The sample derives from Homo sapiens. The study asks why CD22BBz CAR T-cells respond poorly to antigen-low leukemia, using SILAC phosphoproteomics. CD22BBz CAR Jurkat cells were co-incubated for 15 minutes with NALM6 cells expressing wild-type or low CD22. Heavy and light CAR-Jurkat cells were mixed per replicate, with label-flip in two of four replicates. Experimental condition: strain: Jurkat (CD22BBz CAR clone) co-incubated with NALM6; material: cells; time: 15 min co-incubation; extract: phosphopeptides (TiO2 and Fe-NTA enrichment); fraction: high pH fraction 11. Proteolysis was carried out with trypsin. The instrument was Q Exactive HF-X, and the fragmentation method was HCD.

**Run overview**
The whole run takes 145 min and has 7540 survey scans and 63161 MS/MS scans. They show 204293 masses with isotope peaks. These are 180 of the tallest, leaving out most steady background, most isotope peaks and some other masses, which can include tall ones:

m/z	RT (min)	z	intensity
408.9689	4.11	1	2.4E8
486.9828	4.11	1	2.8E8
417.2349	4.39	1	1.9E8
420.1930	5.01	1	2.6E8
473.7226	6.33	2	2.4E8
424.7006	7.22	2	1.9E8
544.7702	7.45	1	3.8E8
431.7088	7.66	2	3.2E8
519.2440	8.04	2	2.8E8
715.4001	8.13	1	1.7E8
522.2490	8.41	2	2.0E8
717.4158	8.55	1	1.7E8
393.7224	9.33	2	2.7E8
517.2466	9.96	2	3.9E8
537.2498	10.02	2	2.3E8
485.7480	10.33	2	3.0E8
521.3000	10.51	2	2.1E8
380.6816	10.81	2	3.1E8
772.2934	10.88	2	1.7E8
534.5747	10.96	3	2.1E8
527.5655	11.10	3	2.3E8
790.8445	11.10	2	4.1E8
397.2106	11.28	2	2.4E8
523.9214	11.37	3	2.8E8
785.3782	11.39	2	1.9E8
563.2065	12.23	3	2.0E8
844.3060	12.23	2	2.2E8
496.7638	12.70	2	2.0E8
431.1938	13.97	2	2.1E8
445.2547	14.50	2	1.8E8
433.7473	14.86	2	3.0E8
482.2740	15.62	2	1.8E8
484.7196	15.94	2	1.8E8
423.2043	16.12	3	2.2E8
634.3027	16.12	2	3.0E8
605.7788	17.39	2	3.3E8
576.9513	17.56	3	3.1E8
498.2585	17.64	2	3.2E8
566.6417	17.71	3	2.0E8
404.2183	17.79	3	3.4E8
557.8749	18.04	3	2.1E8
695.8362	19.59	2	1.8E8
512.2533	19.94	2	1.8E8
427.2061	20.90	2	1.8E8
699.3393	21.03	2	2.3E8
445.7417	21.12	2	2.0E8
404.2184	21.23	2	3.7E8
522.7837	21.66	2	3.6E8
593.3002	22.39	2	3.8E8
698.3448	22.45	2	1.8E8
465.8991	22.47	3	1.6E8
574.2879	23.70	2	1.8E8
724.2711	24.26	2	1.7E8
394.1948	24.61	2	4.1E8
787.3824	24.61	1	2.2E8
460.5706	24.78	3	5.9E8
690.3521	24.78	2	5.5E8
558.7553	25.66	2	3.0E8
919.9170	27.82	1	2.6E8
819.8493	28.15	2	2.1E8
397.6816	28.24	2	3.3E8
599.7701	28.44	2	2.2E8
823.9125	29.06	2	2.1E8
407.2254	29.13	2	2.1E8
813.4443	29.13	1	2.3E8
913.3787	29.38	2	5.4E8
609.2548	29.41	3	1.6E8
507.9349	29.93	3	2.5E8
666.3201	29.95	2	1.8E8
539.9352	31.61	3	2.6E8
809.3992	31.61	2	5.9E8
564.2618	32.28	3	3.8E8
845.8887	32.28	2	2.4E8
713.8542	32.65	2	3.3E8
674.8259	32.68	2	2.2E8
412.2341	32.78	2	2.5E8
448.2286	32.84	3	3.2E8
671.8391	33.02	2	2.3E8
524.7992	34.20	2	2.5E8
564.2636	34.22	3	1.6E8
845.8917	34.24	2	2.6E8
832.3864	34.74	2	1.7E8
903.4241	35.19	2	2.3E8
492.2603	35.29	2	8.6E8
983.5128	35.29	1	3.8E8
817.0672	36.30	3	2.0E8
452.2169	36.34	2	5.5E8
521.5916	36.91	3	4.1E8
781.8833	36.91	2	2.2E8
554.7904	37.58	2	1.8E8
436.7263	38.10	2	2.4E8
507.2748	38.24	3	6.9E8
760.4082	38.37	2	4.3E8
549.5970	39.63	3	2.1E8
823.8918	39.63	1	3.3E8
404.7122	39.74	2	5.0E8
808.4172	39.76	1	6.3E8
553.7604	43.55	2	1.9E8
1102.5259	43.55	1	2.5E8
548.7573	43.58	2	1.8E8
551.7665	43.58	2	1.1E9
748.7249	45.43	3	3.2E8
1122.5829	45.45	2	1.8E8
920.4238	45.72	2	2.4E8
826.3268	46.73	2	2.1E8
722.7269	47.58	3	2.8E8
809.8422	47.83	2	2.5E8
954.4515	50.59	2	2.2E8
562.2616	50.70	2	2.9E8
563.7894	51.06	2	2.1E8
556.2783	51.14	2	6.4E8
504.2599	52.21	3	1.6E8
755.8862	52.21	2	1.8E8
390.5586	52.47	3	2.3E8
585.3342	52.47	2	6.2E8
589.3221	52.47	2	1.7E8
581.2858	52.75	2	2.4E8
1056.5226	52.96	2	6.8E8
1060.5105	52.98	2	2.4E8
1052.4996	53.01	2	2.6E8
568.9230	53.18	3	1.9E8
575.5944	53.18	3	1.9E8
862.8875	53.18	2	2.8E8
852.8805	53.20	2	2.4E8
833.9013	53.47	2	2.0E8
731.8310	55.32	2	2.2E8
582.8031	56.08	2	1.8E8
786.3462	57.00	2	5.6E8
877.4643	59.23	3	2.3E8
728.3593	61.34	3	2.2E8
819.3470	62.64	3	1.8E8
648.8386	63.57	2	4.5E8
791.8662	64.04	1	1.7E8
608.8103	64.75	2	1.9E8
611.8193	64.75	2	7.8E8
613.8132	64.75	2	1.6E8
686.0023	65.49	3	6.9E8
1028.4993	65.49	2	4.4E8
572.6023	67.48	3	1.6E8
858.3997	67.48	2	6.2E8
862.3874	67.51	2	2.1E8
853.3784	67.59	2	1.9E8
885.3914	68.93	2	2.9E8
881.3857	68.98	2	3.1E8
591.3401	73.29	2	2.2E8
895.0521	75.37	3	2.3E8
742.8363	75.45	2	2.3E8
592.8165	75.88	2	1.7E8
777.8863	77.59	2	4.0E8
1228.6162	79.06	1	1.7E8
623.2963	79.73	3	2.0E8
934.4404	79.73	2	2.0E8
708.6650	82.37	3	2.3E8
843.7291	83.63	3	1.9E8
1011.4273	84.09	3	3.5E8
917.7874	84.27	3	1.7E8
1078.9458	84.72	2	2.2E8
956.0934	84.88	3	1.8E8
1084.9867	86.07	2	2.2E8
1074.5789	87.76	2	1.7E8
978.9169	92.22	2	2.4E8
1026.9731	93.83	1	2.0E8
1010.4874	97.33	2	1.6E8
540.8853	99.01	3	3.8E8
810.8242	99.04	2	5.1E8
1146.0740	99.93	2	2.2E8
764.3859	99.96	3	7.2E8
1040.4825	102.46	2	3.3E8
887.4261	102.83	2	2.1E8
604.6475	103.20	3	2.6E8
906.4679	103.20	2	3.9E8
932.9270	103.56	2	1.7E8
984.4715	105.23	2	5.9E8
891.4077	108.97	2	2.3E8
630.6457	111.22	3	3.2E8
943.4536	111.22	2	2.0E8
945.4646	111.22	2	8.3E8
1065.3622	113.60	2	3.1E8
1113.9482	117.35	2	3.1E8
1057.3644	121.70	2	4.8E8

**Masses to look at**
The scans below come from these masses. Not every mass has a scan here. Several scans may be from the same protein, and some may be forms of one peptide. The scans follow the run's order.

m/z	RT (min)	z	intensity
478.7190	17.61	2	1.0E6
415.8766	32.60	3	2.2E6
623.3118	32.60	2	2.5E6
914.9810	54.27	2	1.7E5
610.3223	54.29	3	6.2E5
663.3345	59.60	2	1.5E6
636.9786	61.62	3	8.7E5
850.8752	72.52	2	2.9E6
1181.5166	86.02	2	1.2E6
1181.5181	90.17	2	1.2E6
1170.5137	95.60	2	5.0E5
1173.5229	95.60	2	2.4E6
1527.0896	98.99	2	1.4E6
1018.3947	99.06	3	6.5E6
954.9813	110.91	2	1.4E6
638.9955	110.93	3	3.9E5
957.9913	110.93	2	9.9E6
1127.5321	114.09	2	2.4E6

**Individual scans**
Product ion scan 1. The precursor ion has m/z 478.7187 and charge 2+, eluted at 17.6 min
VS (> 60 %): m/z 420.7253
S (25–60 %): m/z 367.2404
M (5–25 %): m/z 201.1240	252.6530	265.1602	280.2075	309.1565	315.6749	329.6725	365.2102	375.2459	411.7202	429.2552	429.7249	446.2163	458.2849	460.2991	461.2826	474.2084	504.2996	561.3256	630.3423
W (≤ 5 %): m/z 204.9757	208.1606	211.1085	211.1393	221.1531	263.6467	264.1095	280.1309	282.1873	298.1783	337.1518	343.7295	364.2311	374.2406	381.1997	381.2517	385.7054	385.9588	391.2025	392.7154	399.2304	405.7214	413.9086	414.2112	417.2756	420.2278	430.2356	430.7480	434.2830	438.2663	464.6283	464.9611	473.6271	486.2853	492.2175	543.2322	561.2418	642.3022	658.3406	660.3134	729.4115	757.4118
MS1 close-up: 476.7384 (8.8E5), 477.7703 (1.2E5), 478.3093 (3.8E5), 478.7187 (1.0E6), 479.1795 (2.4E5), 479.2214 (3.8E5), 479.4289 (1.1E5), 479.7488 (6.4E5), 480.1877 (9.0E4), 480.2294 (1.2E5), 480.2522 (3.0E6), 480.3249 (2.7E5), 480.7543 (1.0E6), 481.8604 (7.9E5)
Ion assignments: 280.2075 y2+ | 367.2404 y3+ | 504.2996 y4+ | 252.6530 y4++ | 561.3256 y5+ | 486.2853 y4-H2O+ | 630.3423 y6-H3PO4+ | 315.6749 y6-H3PO4++ | 729.4115 y7-H3PO4+ | 365.2102 y7-H3PO4++ | 211.1085 b2-H2O+ | 492.2175 b5-H3PO4+ | 201.1240 a2+
Peptide: EVS[+79.9663]GHSVR[+6.0201]
ID confidence: 99%
Other candidates: none
Source protein: SAFB-like transcription modulator (SLTM, Q9NWH9)

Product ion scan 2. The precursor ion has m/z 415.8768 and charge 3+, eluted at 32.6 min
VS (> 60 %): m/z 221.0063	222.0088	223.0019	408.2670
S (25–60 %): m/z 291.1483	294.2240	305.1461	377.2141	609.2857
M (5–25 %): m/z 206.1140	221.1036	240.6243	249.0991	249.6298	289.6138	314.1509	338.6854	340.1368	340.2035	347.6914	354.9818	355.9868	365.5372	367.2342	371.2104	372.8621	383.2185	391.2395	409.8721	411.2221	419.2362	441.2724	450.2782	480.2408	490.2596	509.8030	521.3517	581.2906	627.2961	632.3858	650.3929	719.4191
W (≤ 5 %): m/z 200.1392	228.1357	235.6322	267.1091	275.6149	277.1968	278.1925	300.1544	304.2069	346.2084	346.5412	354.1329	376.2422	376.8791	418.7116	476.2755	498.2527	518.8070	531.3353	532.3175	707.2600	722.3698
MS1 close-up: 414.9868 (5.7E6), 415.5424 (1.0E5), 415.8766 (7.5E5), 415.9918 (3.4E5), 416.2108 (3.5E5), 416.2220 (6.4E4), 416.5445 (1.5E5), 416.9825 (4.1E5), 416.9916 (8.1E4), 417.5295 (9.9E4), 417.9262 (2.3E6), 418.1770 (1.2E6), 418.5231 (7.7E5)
Ion assignments: 294.2240 y2+ | 408.2670 y3+ | 521.3517 y4+ | 650.3929 y5+ | 490.2596 y7++ | 372.8621 y8+++ | 267.1091 b2+ | 277.1968 y2-NH3+ | 391.2395 y3-NH3+ | 632.3858 y5-H2O+ | 719.4191 y6-H3PO4+ | 441.2724 y7-H3PO4++ | 509.8030 y8-H3PO4++ | 249.0991 b2-H2O+ | 411.2221 b3-H2O+ | 206.1140 b3-H2O++ | 498.2527 b4-H3PO4+ | 249.6298 b4-H3PO4++ | 289.6138 b4-H2O++ | 627.2961 b5-H3PO4+ | 707.2600 b5-H2O+ | 314.1509 b5-H3PO4++ | 354.1329 b5-H2O++ | 383.2185 precursor-H3PO4+++ | 409.8721 precursor-H2O+++
Peptide: EHR[+6.0201]S[+79.9663]ELNLR[+6.0201]
ID confidence: 99%
Other candidates: none
Source protein: Glucose-6-phosphate isomerase (GPI, P06744)

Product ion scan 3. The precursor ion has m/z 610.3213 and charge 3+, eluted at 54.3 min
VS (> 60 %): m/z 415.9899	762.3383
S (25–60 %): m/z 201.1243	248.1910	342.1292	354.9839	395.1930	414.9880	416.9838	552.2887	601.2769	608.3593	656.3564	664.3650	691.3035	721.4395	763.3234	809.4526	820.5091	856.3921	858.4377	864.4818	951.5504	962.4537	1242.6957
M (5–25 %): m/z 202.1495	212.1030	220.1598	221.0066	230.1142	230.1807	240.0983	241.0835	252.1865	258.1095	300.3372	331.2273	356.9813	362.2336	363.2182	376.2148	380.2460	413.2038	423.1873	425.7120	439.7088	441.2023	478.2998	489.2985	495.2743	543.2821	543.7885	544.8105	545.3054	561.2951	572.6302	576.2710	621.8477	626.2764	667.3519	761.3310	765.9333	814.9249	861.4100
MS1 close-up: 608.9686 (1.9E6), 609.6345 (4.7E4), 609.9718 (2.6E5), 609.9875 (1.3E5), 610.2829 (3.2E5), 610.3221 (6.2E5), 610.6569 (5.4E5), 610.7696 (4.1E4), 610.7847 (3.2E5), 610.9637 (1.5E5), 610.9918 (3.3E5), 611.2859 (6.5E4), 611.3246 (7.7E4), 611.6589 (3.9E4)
Ion assignments: 252.1865 y2+ | 380.2460 y3+ | 495.2743 y4+ | 608.3593 y5+ | 721.4395 y6+ | 820.5091 y7+ | 951.5504 y8+ | 544.8105 y9++ | 1242.6957 y11+ | 621.8477 y11++ | 814.9249 y14++ | 858.4377 y15++ | 572.6302 y15+++ | 201.1243 b2+ | 439.7088 b8++ | 362.2336 y3-H2O+ | 363.2182 y3-NH3+ | 656.3564 y12-H3PO4++ | 765.9333 y14-H3PO4++ | 809.4526 y15-H3PO4++ | 489.2985 b5-H3PO4+
Peptide: ISSK[+4.0251]S[+79.9663]PGHMVILDQTK[+4.0251]
ID confidence: 98%
Other candidates: none
Source protein: SAFB-like transcription modulator (SLTM, Q9NWH9)

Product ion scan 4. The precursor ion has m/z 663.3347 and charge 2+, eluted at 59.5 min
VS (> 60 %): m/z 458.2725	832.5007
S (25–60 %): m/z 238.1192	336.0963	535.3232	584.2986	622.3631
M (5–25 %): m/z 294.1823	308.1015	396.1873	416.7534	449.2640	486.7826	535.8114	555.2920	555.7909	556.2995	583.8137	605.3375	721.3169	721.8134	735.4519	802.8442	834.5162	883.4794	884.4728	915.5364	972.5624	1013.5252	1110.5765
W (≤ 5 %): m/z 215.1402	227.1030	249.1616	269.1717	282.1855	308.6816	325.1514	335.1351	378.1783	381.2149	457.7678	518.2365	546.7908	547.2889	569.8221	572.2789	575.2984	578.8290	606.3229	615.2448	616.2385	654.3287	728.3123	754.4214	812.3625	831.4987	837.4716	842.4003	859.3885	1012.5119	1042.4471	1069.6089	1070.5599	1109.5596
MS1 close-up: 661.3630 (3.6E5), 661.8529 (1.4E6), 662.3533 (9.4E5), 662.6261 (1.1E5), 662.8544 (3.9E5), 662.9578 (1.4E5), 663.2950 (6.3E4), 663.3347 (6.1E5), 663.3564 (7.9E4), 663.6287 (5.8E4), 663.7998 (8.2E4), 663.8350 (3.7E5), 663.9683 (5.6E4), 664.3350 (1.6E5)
Ion assignments: 622.3631 y6+ | 735.4519 y7+ | 832.5007 y8+ | 416.7534 y8++ | 1013.5252 y9+ | 584.2986 y11++ | 605.3375 y6-NH3+ | 915.5364 y9-H3PO4+ | 458.2725 y9-H3PO4++ | 972.5624 y10-H3PO4+ | 486.7826 y10-H3PO4++ | 1069.6089 y11-H3PO4+ | 575.2984 y11-H2O++ | 578.8290 y12-H3PO4++ | 238.1192 b3-H2O+ | 396.1873 b5-H3PO4+ | 606.3229 b7-H3PO4+ | 654.3287 precursor-H2O++ | 336.0963 internal PGT[+79.9663]
Peptide: ASPGT[+79.9663]PLSPGSLR[+6.0201]
ID confidence: 99%
Other candidates: none
Source protein: Solute carrier organic anion transporter family member 4A1 (SLCO4A1, Q96BD0)

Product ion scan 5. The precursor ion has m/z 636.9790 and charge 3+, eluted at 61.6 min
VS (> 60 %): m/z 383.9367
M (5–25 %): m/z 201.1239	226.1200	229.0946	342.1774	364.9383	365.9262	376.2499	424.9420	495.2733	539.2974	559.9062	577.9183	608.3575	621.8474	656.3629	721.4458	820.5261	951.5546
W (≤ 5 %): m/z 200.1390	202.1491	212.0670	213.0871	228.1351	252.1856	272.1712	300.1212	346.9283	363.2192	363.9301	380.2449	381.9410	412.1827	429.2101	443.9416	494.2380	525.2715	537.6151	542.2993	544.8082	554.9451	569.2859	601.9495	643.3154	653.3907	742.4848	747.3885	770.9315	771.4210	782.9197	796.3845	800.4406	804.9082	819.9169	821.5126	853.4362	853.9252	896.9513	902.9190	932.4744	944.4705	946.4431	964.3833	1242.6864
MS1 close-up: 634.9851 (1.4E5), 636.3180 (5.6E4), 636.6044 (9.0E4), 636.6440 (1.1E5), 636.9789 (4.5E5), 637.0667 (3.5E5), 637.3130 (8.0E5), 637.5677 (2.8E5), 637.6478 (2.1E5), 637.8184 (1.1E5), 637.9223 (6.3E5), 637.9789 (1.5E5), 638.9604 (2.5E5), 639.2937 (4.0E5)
Compared with scan 3, this peptide measures about 79.97 Da heavier. Shared peaks include that scan's y3+, y4+, y5+, y6+, y8+, y9++, y11+ and y11++.
Ion assignments: 252.1856 y2+ | 380.2449 y3+ | 495.2733 y4+ | 608.3575 y5+ | 721.4458 y6+ | 951.5546 y8+ | 544.8082 y9++ | 1242.6864 y11+ | 621.8474 y11++ | 201.1239 b2+ | 363.2192 y3-NH3+ | 656.3629 y12-H3PO4++
Peptide: ISS[+79.9663]K[+4.0251]S[+79.9663]PGHMVILDQTK[+4.0251]
ID confidence: 85%
Other candidates: IS[+79.9663]SK[+4.0251]S[+79.9663]PGHMVILDQTK[+4.0251] (15%)
Source protein: SAFB-like transcription modulator (SLTM, Q9NWH9)

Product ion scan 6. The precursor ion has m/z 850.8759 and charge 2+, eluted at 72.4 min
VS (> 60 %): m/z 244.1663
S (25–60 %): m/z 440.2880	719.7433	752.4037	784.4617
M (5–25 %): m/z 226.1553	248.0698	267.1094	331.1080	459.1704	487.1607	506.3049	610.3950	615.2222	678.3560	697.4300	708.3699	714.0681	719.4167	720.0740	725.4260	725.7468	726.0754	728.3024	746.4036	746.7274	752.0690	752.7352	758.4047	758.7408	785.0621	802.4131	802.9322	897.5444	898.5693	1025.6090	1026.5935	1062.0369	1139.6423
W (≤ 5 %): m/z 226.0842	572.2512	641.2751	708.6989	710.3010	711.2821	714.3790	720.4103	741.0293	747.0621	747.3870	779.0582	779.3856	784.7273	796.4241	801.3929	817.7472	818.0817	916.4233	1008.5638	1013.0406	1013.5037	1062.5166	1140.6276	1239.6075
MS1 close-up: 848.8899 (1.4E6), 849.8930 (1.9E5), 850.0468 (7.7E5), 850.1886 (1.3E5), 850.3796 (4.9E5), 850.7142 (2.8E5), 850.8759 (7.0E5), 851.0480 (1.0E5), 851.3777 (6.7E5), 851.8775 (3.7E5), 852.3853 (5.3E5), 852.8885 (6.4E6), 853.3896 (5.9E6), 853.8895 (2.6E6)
Ion assignments: 244.1663 y2+ | 440.2880 y4+ | 610.3950 y6+ | 697.4300 y7+ | 784.4617 y8+ | 897.5444 y9+ | 1025.6090 y10+ | 1139.6423 y11+ | 248.0698 b2+ | 226.1553 y2-H2O+ | 1008.5638 y10-NH3+ | 678.3560 y13-H3PO4++
Peptide: SC[+57.0215]S[+79.9663]M[+15.9949]NQLSSGIPVPK
ID confidence: 98%
Other candidates: none
Source protein: Stromal interaction molecule 2 (STIM2, Q9P246)

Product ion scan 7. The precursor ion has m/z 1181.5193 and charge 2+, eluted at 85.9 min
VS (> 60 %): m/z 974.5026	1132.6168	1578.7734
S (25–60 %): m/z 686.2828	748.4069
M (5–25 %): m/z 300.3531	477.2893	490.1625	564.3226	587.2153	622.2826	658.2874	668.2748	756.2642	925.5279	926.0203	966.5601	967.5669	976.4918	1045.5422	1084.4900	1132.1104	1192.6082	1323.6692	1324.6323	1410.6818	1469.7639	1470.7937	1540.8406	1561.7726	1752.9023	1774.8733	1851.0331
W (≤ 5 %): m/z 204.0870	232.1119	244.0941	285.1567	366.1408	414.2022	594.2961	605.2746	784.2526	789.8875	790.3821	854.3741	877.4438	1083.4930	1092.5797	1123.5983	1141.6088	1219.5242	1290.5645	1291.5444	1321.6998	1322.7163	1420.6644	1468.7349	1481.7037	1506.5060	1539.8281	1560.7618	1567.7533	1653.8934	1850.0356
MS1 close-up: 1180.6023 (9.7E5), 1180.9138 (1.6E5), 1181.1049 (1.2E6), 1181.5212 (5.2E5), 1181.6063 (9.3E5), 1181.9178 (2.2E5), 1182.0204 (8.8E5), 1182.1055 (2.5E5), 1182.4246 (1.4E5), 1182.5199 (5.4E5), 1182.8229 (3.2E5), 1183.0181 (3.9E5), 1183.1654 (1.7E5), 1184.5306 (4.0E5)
Ion assignments: 477.2893 y5+ | 564.3226 y6+ | 748.4069 y8+ | 877.4438 y9+ | 974.5026 y10+ | 1045.5422 y11+ | 1192.6082 y12+ | 1323.6692 y13+ | 1410.6818 y14+ | 1481.7037 y15+ | 1578.7734 y16+ | 789.8875 y16++ | 1774.8733 y18+ | 784.2526 b7+ | 1560.7618 y16-H2O+ | 490.1625 b5-H3PO4+ | 587.2153 b6-H3PO4+ | 686.2828 b7-H3PO4+ | 854.3741 b9-H3PO4+ | 1219.5242 b12-H3PO4+ | 1290.5645 b13-H3PO4+ | 756.2642 a7+ | 605.2746 internal PASMFA | 790.3821 y16++ M+1 | 1561.7726 y16-H2O+ M+1
Peptide: SAM[+15.9949]DS[+79.9663]PVPASMFAPEPSSPGAAR[+6.0201]
ID confidence: 50%
Other candidates: S[+79.9663]AM[+15.9949]DSPVPASMFAPEPSSPGAAR[+6.0201] (50%)
Source protein: GTP-binding protein 1 (GTPBP1, O00178)

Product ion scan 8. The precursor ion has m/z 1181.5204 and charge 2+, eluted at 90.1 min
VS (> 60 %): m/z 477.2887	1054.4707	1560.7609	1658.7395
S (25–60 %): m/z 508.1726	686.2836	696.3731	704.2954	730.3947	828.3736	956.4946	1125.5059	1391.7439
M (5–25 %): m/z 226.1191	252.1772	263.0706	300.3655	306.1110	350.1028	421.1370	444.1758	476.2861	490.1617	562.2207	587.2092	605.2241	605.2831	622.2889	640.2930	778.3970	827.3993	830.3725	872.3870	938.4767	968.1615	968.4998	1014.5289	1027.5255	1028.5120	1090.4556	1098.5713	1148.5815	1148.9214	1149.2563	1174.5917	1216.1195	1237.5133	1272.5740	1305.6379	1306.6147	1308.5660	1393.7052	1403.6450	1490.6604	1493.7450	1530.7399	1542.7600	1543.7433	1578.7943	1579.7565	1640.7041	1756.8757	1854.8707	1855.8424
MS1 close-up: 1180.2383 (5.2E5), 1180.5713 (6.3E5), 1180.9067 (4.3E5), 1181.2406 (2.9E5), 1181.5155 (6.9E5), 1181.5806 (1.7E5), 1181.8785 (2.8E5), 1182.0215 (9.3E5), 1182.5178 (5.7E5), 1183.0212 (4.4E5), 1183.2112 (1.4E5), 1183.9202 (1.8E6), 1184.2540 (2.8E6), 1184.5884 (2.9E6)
Ion assignments: 252.1772 y2+ | 477.2887 y5+ | 828.3736 y8+ | 1054.4707 y10+ | 1125.5059 y11+ | 1272.5740 y12+ | 1490.6604 y14+ | 1658.7395 y16+ | 1854.8707 y18+ | 306.1110 b3+ | 421.1370 b4+ | 508.1726 b5+ | 605.2241 b6+ | 704.2954 b7+ | 872.3870 b9+ | 1090.4556 b11+ | 1308.5660 b13+ | 730.3947 y8-H3PO4+ | 956.4946 y10-H3PO4+ | 1027.5255 y11-H3PO4+ | 1174.5917 y12-H3PO4+ | 1305.6379 y13-H3PO4+ | 1560.7609 y16-H3PO4+ | 1756.8757 y18-H3PO4+ | 444.1758 b5-CH4SO+ | 490.1617 b5-H2O+ | 587.2092 b6-H2O+ | 640.2930 b7-CH4SO+ | 686.2836 b7-H2O+ | 226.1191 internal PGA | 263.0706 internal M[+15.9949]D | 350.1028 internal M[+15.9949]DS
Peptide: SAM[+15.9949]DSPVPASMFAPEPSS[+79.9663]PGAAR[+6.0201]
ID confidence: 90%
Other candidates: SAM[+15.9949]DSPVPASMFAPEPS[+79.9663]SPGAAR[+6.0201] (10%)
Source protein: GTP-binding protein 1 (GTPBP1, O00178)

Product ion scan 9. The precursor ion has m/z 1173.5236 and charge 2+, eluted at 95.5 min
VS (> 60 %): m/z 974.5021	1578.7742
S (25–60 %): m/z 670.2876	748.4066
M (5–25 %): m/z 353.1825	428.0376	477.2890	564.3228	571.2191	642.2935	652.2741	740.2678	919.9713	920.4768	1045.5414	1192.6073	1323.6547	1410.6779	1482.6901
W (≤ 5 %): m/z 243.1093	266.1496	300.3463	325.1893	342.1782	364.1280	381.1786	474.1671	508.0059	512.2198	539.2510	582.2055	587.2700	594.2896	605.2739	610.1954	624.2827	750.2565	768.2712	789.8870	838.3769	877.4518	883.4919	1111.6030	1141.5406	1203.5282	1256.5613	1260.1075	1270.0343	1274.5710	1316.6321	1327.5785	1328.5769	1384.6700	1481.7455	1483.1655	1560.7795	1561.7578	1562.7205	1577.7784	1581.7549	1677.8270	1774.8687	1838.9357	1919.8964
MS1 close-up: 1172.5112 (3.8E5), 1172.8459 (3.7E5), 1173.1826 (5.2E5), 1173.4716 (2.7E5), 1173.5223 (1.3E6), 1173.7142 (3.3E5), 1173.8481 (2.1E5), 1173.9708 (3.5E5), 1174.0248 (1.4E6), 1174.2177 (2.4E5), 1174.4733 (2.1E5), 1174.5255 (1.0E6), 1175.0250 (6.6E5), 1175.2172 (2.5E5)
Ion assignments: 477.2890 y5+ | 564.3228 y6+ | 748.4066 y8+ | 877.4518 y9+ | 974.5021 y10+ | 1045.5414 y11+ | 1192.6073 y12+ | 1323.6547 y13+ | 1410.6779 y14+ | 1578.7742 y16+ | 789.8870 y16++ | 1677.8270 y17+ | 1774.8687 y18+ | 768.2712 b7+ | 1560.7795 y16-H2O+ | 1561.7578 y16-NH3+ | 474.1671 b5-H3PO4+ | 571.2191 b6-H3PO4+ | 670.2876 b7-H3PO4+ | 750.2565 b7-H2O+ | 838.3769 b9-H3PO4+ | 1203.5282 b12-H3PO4+ | 1274.5710 b13-H3PO4+ | 740.2678 a7+ | 364.1280 internal S[+79.9663]PV | 605.2739 internal PASMFA
Peptide: SAMDS[+79.9663]PVPASMFAPEPSSPGAAR[+6.0201]
ID confidence: 80%
Other candidates: S[+79.9663]AMDSPVPASMFAPEPSSPGAAR[+6.0201] (15%)
Source protein: GTP-binding protein 1 (GTPBP1, O00178)

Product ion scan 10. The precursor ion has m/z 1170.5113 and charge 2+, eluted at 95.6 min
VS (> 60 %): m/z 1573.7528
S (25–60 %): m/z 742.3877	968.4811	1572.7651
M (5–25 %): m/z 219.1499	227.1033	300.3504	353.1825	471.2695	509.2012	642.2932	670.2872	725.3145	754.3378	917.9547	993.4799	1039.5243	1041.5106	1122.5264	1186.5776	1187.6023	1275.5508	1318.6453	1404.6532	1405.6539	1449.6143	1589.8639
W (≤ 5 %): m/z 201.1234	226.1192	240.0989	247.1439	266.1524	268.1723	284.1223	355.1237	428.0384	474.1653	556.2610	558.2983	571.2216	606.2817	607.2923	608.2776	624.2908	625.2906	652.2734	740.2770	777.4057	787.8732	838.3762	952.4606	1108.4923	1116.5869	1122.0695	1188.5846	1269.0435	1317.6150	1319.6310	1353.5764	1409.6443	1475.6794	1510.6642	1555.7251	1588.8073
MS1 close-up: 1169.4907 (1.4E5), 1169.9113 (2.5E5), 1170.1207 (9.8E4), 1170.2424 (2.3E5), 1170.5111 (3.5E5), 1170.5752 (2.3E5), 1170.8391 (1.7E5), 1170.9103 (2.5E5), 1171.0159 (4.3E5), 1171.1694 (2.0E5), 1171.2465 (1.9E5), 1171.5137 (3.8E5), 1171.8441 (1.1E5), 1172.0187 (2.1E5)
Ion assignments: 471.2695 y5+ | 558.2983 y6+ | 742.3877 y8+ | 968.4811 y10+ | 1039.5243 y11+ | 1186.5776 y12+ | 1317.6150 y13+ | 1404.6532 y14+ | 1475.6794 y15+ | 1572.7651 y16+ | 1555.7251 y16-NH3+ | 474.1653 b5-H3PO4+ | 571.2216 b6-H3PO4+ | 670.2872 b7-H3PO4+ | 838.3762 b9-H3PO4+ | 226.1192 internal PGA | 1405.6539 y14+ M+1
Peptide: SAMDS[+79.9663]PVPASMFAPEPSSPGAAR
ID confidence: 60%
Other candidates: S[+79.9663]AMDSPVPASMFAPEPSSPGAAR (40%)
Source protein: GTP-binding protein 1 (GTPBP1, O00178)

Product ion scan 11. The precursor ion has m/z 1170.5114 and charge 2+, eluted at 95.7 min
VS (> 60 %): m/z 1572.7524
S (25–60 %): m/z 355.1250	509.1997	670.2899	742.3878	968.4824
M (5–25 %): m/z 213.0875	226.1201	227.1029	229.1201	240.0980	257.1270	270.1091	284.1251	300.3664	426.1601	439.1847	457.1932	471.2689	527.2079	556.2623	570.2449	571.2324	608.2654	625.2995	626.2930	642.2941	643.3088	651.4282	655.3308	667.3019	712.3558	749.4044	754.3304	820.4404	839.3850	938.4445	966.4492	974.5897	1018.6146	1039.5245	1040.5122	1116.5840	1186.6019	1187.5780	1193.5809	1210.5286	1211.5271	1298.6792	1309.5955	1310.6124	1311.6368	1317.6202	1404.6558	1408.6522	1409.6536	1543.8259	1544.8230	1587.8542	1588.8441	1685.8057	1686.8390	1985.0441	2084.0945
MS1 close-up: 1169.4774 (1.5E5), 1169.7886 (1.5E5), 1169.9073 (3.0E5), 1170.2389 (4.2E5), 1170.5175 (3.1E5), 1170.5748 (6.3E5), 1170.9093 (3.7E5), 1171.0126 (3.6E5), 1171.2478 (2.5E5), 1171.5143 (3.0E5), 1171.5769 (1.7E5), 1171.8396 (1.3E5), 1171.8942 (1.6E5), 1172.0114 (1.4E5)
Ion assignments: 471.2689 y5+ | 742.3878 y8+ | 968.4824 y10+ | 1039.5245 y11+ | 1186.6019 y12+ | 1317.6202 y13+ | 1404.6558 y14+ | 1572.7524 y16+ | 670.2899 b7-H3PO4+ | 226.1201 internal PGA
Peptide: SAMDS[+79.9663]PVPASMFAPEPSSPGAAR
ID confidence: 50%
Other candidates: S[+79.9663]AMDSPVPASMFAPEPSSPGAAR (40%)
Source protein: GTP-binding protein 1 (GTPBP1, O00178)

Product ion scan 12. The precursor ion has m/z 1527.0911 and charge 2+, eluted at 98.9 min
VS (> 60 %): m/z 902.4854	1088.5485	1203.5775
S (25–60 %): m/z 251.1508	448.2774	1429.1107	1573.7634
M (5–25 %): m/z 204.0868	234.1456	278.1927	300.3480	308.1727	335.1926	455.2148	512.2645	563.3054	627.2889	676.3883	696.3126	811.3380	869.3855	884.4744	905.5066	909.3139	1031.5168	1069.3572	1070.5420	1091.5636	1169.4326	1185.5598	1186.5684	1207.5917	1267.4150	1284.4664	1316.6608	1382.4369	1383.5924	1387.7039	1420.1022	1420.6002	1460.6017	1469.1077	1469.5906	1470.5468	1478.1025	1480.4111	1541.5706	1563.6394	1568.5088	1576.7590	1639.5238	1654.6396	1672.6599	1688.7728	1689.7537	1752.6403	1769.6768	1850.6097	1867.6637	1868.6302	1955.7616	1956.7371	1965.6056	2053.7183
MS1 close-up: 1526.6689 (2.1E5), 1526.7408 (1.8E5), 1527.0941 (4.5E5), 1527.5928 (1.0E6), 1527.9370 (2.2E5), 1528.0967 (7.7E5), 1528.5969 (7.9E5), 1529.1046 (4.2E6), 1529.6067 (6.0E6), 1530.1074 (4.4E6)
Ion assignments: 234.1456 y2+ | 335.1926 y3+ | 448.2774 y4+ | 563.3054 y5+ | 676.3883 y6+ | 902.4854 y8+ | 1088.5485 y10+ | 1203.5775 y11+ | 1316.6608 y12+ | 1387.7039 y13+ | 1573.7634 y15+ | 1470.5468 y26++ | 251.1508 b2+ | 308.1727 b3+ | 512.2645 b5+ | 627.2889 b6+ | 909.3139 b8+ | 1480.4111 b12+ | 1850.6097 b16+ | 884.4744 y8-H2O+ | 1070.5420 y10-H2O+ | 1185.5598 y11-H2O+ | 696.3126 b7-H3PO4+ | 811.3380 b8-H3PO4+ | 1267.4150 b11-H3PO4+ | 1382.4369 b12-H3PO4+ | 1568.5088 b14-H3PO4+ | 1867.6637 b17-H3PO4+ | 2053.7183 b19-H3PO4+ | 1478.1025 precursor-H3PO4++ | 455.2148 internal PELD | 1186.5684 y11-H2O+ M+1
Peptide: LHGGFDS[+79.9663]DC[+57.0215]S[+79.9663]EDGEALN[+0.9840]GEPELDLTSK
ID confidence: 90%
Other candidates: none
Source protein: GTP-binding protein 1 (GTPBP1, O00178)

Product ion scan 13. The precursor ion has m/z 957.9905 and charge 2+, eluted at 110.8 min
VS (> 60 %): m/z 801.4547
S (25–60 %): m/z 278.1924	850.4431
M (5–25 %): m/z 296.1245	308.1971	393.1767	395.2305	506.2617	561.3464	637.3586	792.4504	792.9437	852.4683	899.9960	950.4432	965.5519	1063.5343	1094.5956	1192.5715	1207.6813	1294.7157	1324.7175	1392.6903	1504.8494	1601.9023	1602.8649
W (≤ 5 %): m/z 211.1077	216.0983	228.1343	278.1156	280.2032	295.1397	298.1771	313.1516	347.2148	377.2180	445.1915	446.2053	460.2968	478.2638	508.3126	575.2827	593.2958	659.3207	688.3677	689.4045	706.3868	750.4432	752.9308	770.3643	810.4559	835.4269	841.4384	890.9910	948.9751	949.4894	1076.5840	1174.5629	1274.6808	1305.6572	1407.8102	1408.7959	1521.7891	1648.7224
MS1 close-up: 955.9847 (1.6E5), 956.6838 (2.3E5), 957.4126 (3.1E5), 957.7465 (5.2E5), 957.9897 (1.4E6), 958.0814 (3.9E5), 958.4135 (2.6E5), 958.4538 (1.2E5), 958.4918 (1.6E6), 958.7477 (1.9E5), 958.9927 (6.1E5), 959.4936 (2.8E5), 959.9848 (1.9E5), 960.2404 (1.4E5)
Ion assignments: 278.1924 y2+ | 445.1915 y3+ | 659.3207 y5+ | 950.4432 y7+ | 1063.5343 y8+ | 1192.5715 y9+ | 1305.6572 y10+ | 1392.6903 y11+ | 850.4431 y14++ | 216.0983 b2+ | 313.1516 b3+ | 347.2148 y3-H3PO4+ | 460.2968 y4-H3PO4+ | 561.3464 y5-H3PO4+ | 689.4045 y6-H3PO4+ | 852.4683 y7-H3PO4+ | 965.5519 y8-H3PO4+ | 1094.5956 y9-H3PO4+ | 1174.5629 y9-H2O+ | 1207.6813 y10-H3PO4+ | 1294.7157 y11-H3PO4+ | 1504.8494 y13-H3PO4+ | 752.9308 y13-H3PO4++ | 1601.9023 y14-H3PO4+ | 801.4547 y14-H3PO4++ | 841.4384 y14-H2O++ | 295.1397 b3-H2O+ | 296.1245 b3-NH3+ | 393.1767 b4-NH3+ | 506.2617 b5-NH3+ | 593.2958 b6-NH3+ | 835.4269 b8-NH3+ | 948.9751 precursor-H2O++ | 298.1771 internal PLS | 308.1971 internal PPL | 395.2305 internal SPPL | 508.3126 internal PPLSL | 637.3586 internal PPLSLE
Peptide: QSPPLSLEIYQTLS[+79.9663]PR[+6.0201]
ID confidence: 99%
Other candidates: none
Source protein: Stromal interaction molecule 2 (STIM2, Q9P246)

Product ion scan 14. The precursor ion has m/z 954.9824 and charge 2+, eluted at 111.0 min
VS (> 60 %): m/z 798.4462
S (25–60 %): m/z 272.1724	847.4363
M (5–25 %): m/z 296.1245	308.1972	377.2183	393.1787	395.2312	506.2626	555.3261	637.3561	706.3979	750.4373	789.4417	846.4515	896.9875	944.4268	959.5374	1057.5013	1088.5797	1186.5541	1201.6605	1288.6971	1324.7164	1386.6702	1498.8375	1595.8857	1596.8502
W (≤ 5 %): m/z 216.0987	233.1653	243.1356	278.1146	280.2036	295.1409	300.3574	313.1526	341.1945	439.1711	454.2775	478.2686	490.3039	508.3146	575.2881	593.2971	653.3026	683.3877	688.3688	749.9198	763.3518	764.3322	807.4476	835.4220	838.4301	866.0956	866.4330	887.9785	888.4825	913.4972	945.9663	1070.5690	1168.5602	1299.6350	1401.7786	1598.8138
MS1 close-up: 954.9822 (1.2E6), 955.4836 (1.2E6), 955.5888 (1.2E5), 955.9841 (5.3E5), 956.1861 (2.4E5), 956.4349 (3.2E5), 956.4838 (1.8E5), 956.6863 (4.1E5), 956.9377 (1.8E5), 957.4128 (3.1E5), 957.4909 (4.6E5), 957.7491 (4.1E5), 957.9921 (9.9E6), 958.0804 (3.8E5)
Relative to scan 13, the neutral mass is about 6.02 Da lighter. Shared peaks include that scan's b2+ and b3+. Moved by the same mass: that scan's y2+ to 272.1724, y3+ to 439.1711, y5+ to 653.3026, y7+ to 944.4268, y8+ to 1057.5013.
Ion assignments: 272.1724 y2+ | 439.1711 y3+ | 653.3026 y5+ | 944.4268 y7+ | 1057.5013 y8+ | 1186.5541 y9+ | 1299.6350 y10+ | 1386.6702 y11+ | 847.4363 y14++ | 216.0987 b2+ | 313.1526 b3+ | 341.1945 y3-H3PO4+ | 454.2775 y4-H3PO4+ | 555.3261 y5-H3PO4+ | 683.3877 y6-H3PO4+ | 763.3518 y6-H2O+ | 764.3322 y6-NH3+ | 846.4515 y7-H3PO4+ | 959.5374 y8-H3PO4+ | 1088.5797 y9-H3PO4+ | 1201.6605 y10-H3PO4+ | 1288.6971 y11-H3PO4+ | 1401.7786 y12-H3PO4+ | 1498.8375 y13-H3PO4+ | 749.9198 y13-H3PO4++ | 1595.8857 y14-H3PO4+ | 798.4462 y14-H3PO4++ | 838.4301 y14-H2O++ | 295.1409 b3-H2O+ | 296.1245 b3-NH3+ | 393.1787 b4-NH3+ | 506.2626 b5-NH3+ | 593.2971 b6-NH3+ | 835.4220 b8-NH3+ | 945.9663 precursor-H2O++ | 243.1356 internal LE | 308.1972 internal PPL | 395.2312 internal SPPL | 508.3146 internal PPLSL | 637.3561 internal PPLSLE
Peptide: QSPPLSLEIYQTLS[+79.9663]PR
ID confidence: 99%
Other candidates: none
Source protein: Stromal interaction molecule 2 (STIM2, Q9P246)

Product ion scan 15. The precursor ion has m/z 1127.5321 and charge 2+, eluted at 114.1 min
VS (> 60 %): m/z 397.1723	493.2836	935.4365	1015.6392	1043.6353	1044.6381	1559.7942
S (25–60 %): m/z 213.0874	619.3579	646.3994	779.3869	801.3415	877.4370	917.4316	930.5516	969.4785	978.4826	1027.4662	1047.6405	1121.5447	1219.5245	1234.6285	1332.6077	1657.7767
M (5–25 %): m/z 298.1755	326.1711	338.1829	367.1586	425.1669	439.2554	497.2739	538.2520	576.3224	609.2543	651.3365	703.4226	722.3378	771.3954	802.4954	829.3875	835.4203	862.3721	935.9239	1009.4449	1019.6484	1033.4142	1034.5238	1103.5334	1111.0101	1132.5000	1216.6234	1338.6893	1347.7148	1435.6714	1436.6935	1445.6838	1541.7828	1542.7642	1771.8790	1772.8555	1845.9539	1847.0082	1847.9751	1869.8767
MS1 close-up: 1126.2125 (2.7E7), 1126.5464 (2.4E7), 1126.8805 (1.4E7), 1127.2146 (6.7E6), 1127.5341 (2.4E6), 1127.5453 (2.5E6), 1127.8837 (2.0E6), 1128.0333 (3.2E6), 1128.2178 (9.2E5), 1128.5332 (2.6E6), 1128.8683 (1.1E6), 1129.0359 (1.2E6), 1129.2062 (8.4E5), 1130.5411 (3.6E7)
Ion assignments: 338.1829 y2+ | 619.3579 y5+ | 779.3869 y6+ | 1033.4142 y8+ | 1132.5000 y9+ | 1219.5245 y10+ | 1332.6077 y11+ | 1445.6838 y12+ | 1657.7767 y14+ | 829.3875 y14++ | 1869.8767 y16+ | 935.4365 y16++ | 1027.4662 y18++ | 298.1755 b3+ | 1034.5238 y9-H3PO4+ | 1121.5447 y10-H3PO4+ | 1234.6285 y11-H3PO4+ | 1347.7148 y12-H3PO4+ | 1559.7942 y14-H3PO4+ | 1771.8790 y16-H3PO4+ | 978.4826 y18-H3PO4++ | 326.1711 internal PDI | 397.1723 internal PSPD | 425.1669 internal PDPD | 439.2554 internal PDIL | 538.2520 internal PDPDI | 609.2543 internal PSPDPD | 651.3365 internal PDPDIL
Peptide: SLPSPDPDILSVSS[+79.9663]C[+57.0215]PALYR
ID confidence: 65%
Other candidates: SLPSPDPDILSVS[+79.9663]SC[+57.0215]PALYR (35%)
Source protein: Stromal interaction molecule 2 (STIM2, Q9P246)

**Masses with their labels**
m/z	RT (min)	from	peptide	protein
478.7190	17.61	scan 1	EVS[+79.9663]GHSVR[+6.0201]	SLTM
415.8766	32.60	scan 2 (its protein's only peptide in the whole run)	EHR[+6.0201]S[+79.9663]ELNLR[+6.0201]	GPI (rests on one peptide)
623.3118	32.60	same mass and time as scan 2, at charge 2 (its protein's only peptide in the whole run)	EHR[+6.0201]S[+79.9663]ELNLR[+6.0201]	GPI (rests on one peptide)
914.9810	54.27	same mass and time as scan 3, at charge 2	ISSK[+4.0251]S[+79.9663]PGHMVILDQTK[+4.0251]	SLTM
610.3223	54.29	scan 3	ISSK[+4.0251]S[+79.9663]PGHMVILDQTK[+4.0251]	SLTM
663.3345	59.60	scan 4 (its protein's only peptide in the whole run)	ASPGT[+79.9663]PLSPGSLR[+6.0201]	SLCO4A1 (rests on one peptide)
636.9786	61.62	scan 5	ISS[+79.9663]K[+4.0251]S[+79.9663]PGHMVILDQTK[+4.0251] (site uncertain)	SLTM
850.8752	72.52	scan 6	SC[+57.0215]S[+79.9663]M[+15.9949]NQLSSGIPVPK	STIM2
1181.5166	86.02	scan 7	SAM[+15.9949]DS[+79.9663]PVPASMFAPEPSSPGAAR[+6.0201] (site uncertain)	GTPBP1
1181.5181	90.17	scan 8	SAM[+15.9949]DSPVPASMFAPEPSS[+79.9663]PGAAR[+6.0201] (site uncertain)	GTPBP1
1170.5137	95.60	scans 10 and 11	SAMDS[+79.9663]PVPASMFAPEPSSPGAAR (site uncertain)	GTPBP1
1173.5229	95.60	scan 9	SAMDS[+79.9663]PVPASMFAPEPSSPGAAR[+6.0201] (site uncertain)	GTPBP1
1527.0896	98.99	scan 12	LHGGFDS[+79.9663]DC[+57.0215]S[+79.9663]EDGEALN[+0.9840]GEPELDLTSK	GTPBP1
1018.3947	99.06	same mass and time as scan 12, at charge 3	LHGGFDS[+79.9663]DC[+57.0215]S[+79.9663]EDGEALN[+0.9840]GEPELDLTSK	GTPBP1
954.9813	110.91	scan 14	QSPPLSLEIYQTLS[+79.9663]PR	STIM2
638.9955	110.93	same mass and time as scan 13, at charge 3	QSPPLSLEIYQTLS[+79.9663]PR[+6.0201]	STIM2
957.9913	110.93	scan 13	QSPPLSLEIYQTLS[+79.9663]PR[+6.0201]	STIM2
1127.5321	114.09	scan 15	SLPSPDPDILSVSS[+79.9663]C[+57.0215]PALYR (site uncertain)	STIM2

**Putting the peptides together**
- Scans 1, 3 and 5: 2 peptides of SAFB-like transcription modulator (SLTM, Q9NWH9). These scans cover residues 549-564 and 907-914 of its 1034 residues.
- Scans 6, 13, 14 and 15: 3 peptides of Stromal interaction molecule 2 (STIM2, Q9P246). These scans cover residues 553-572, 608-623 and 678-692 of its 746 residues.
- Scans 7, 8, 9, 10, 11 and 12: 2 peptides of GTP-binding protein 1 (GTPBP1, O00178). These scans cover residues 8-30 and 38-64 of its 669 residues.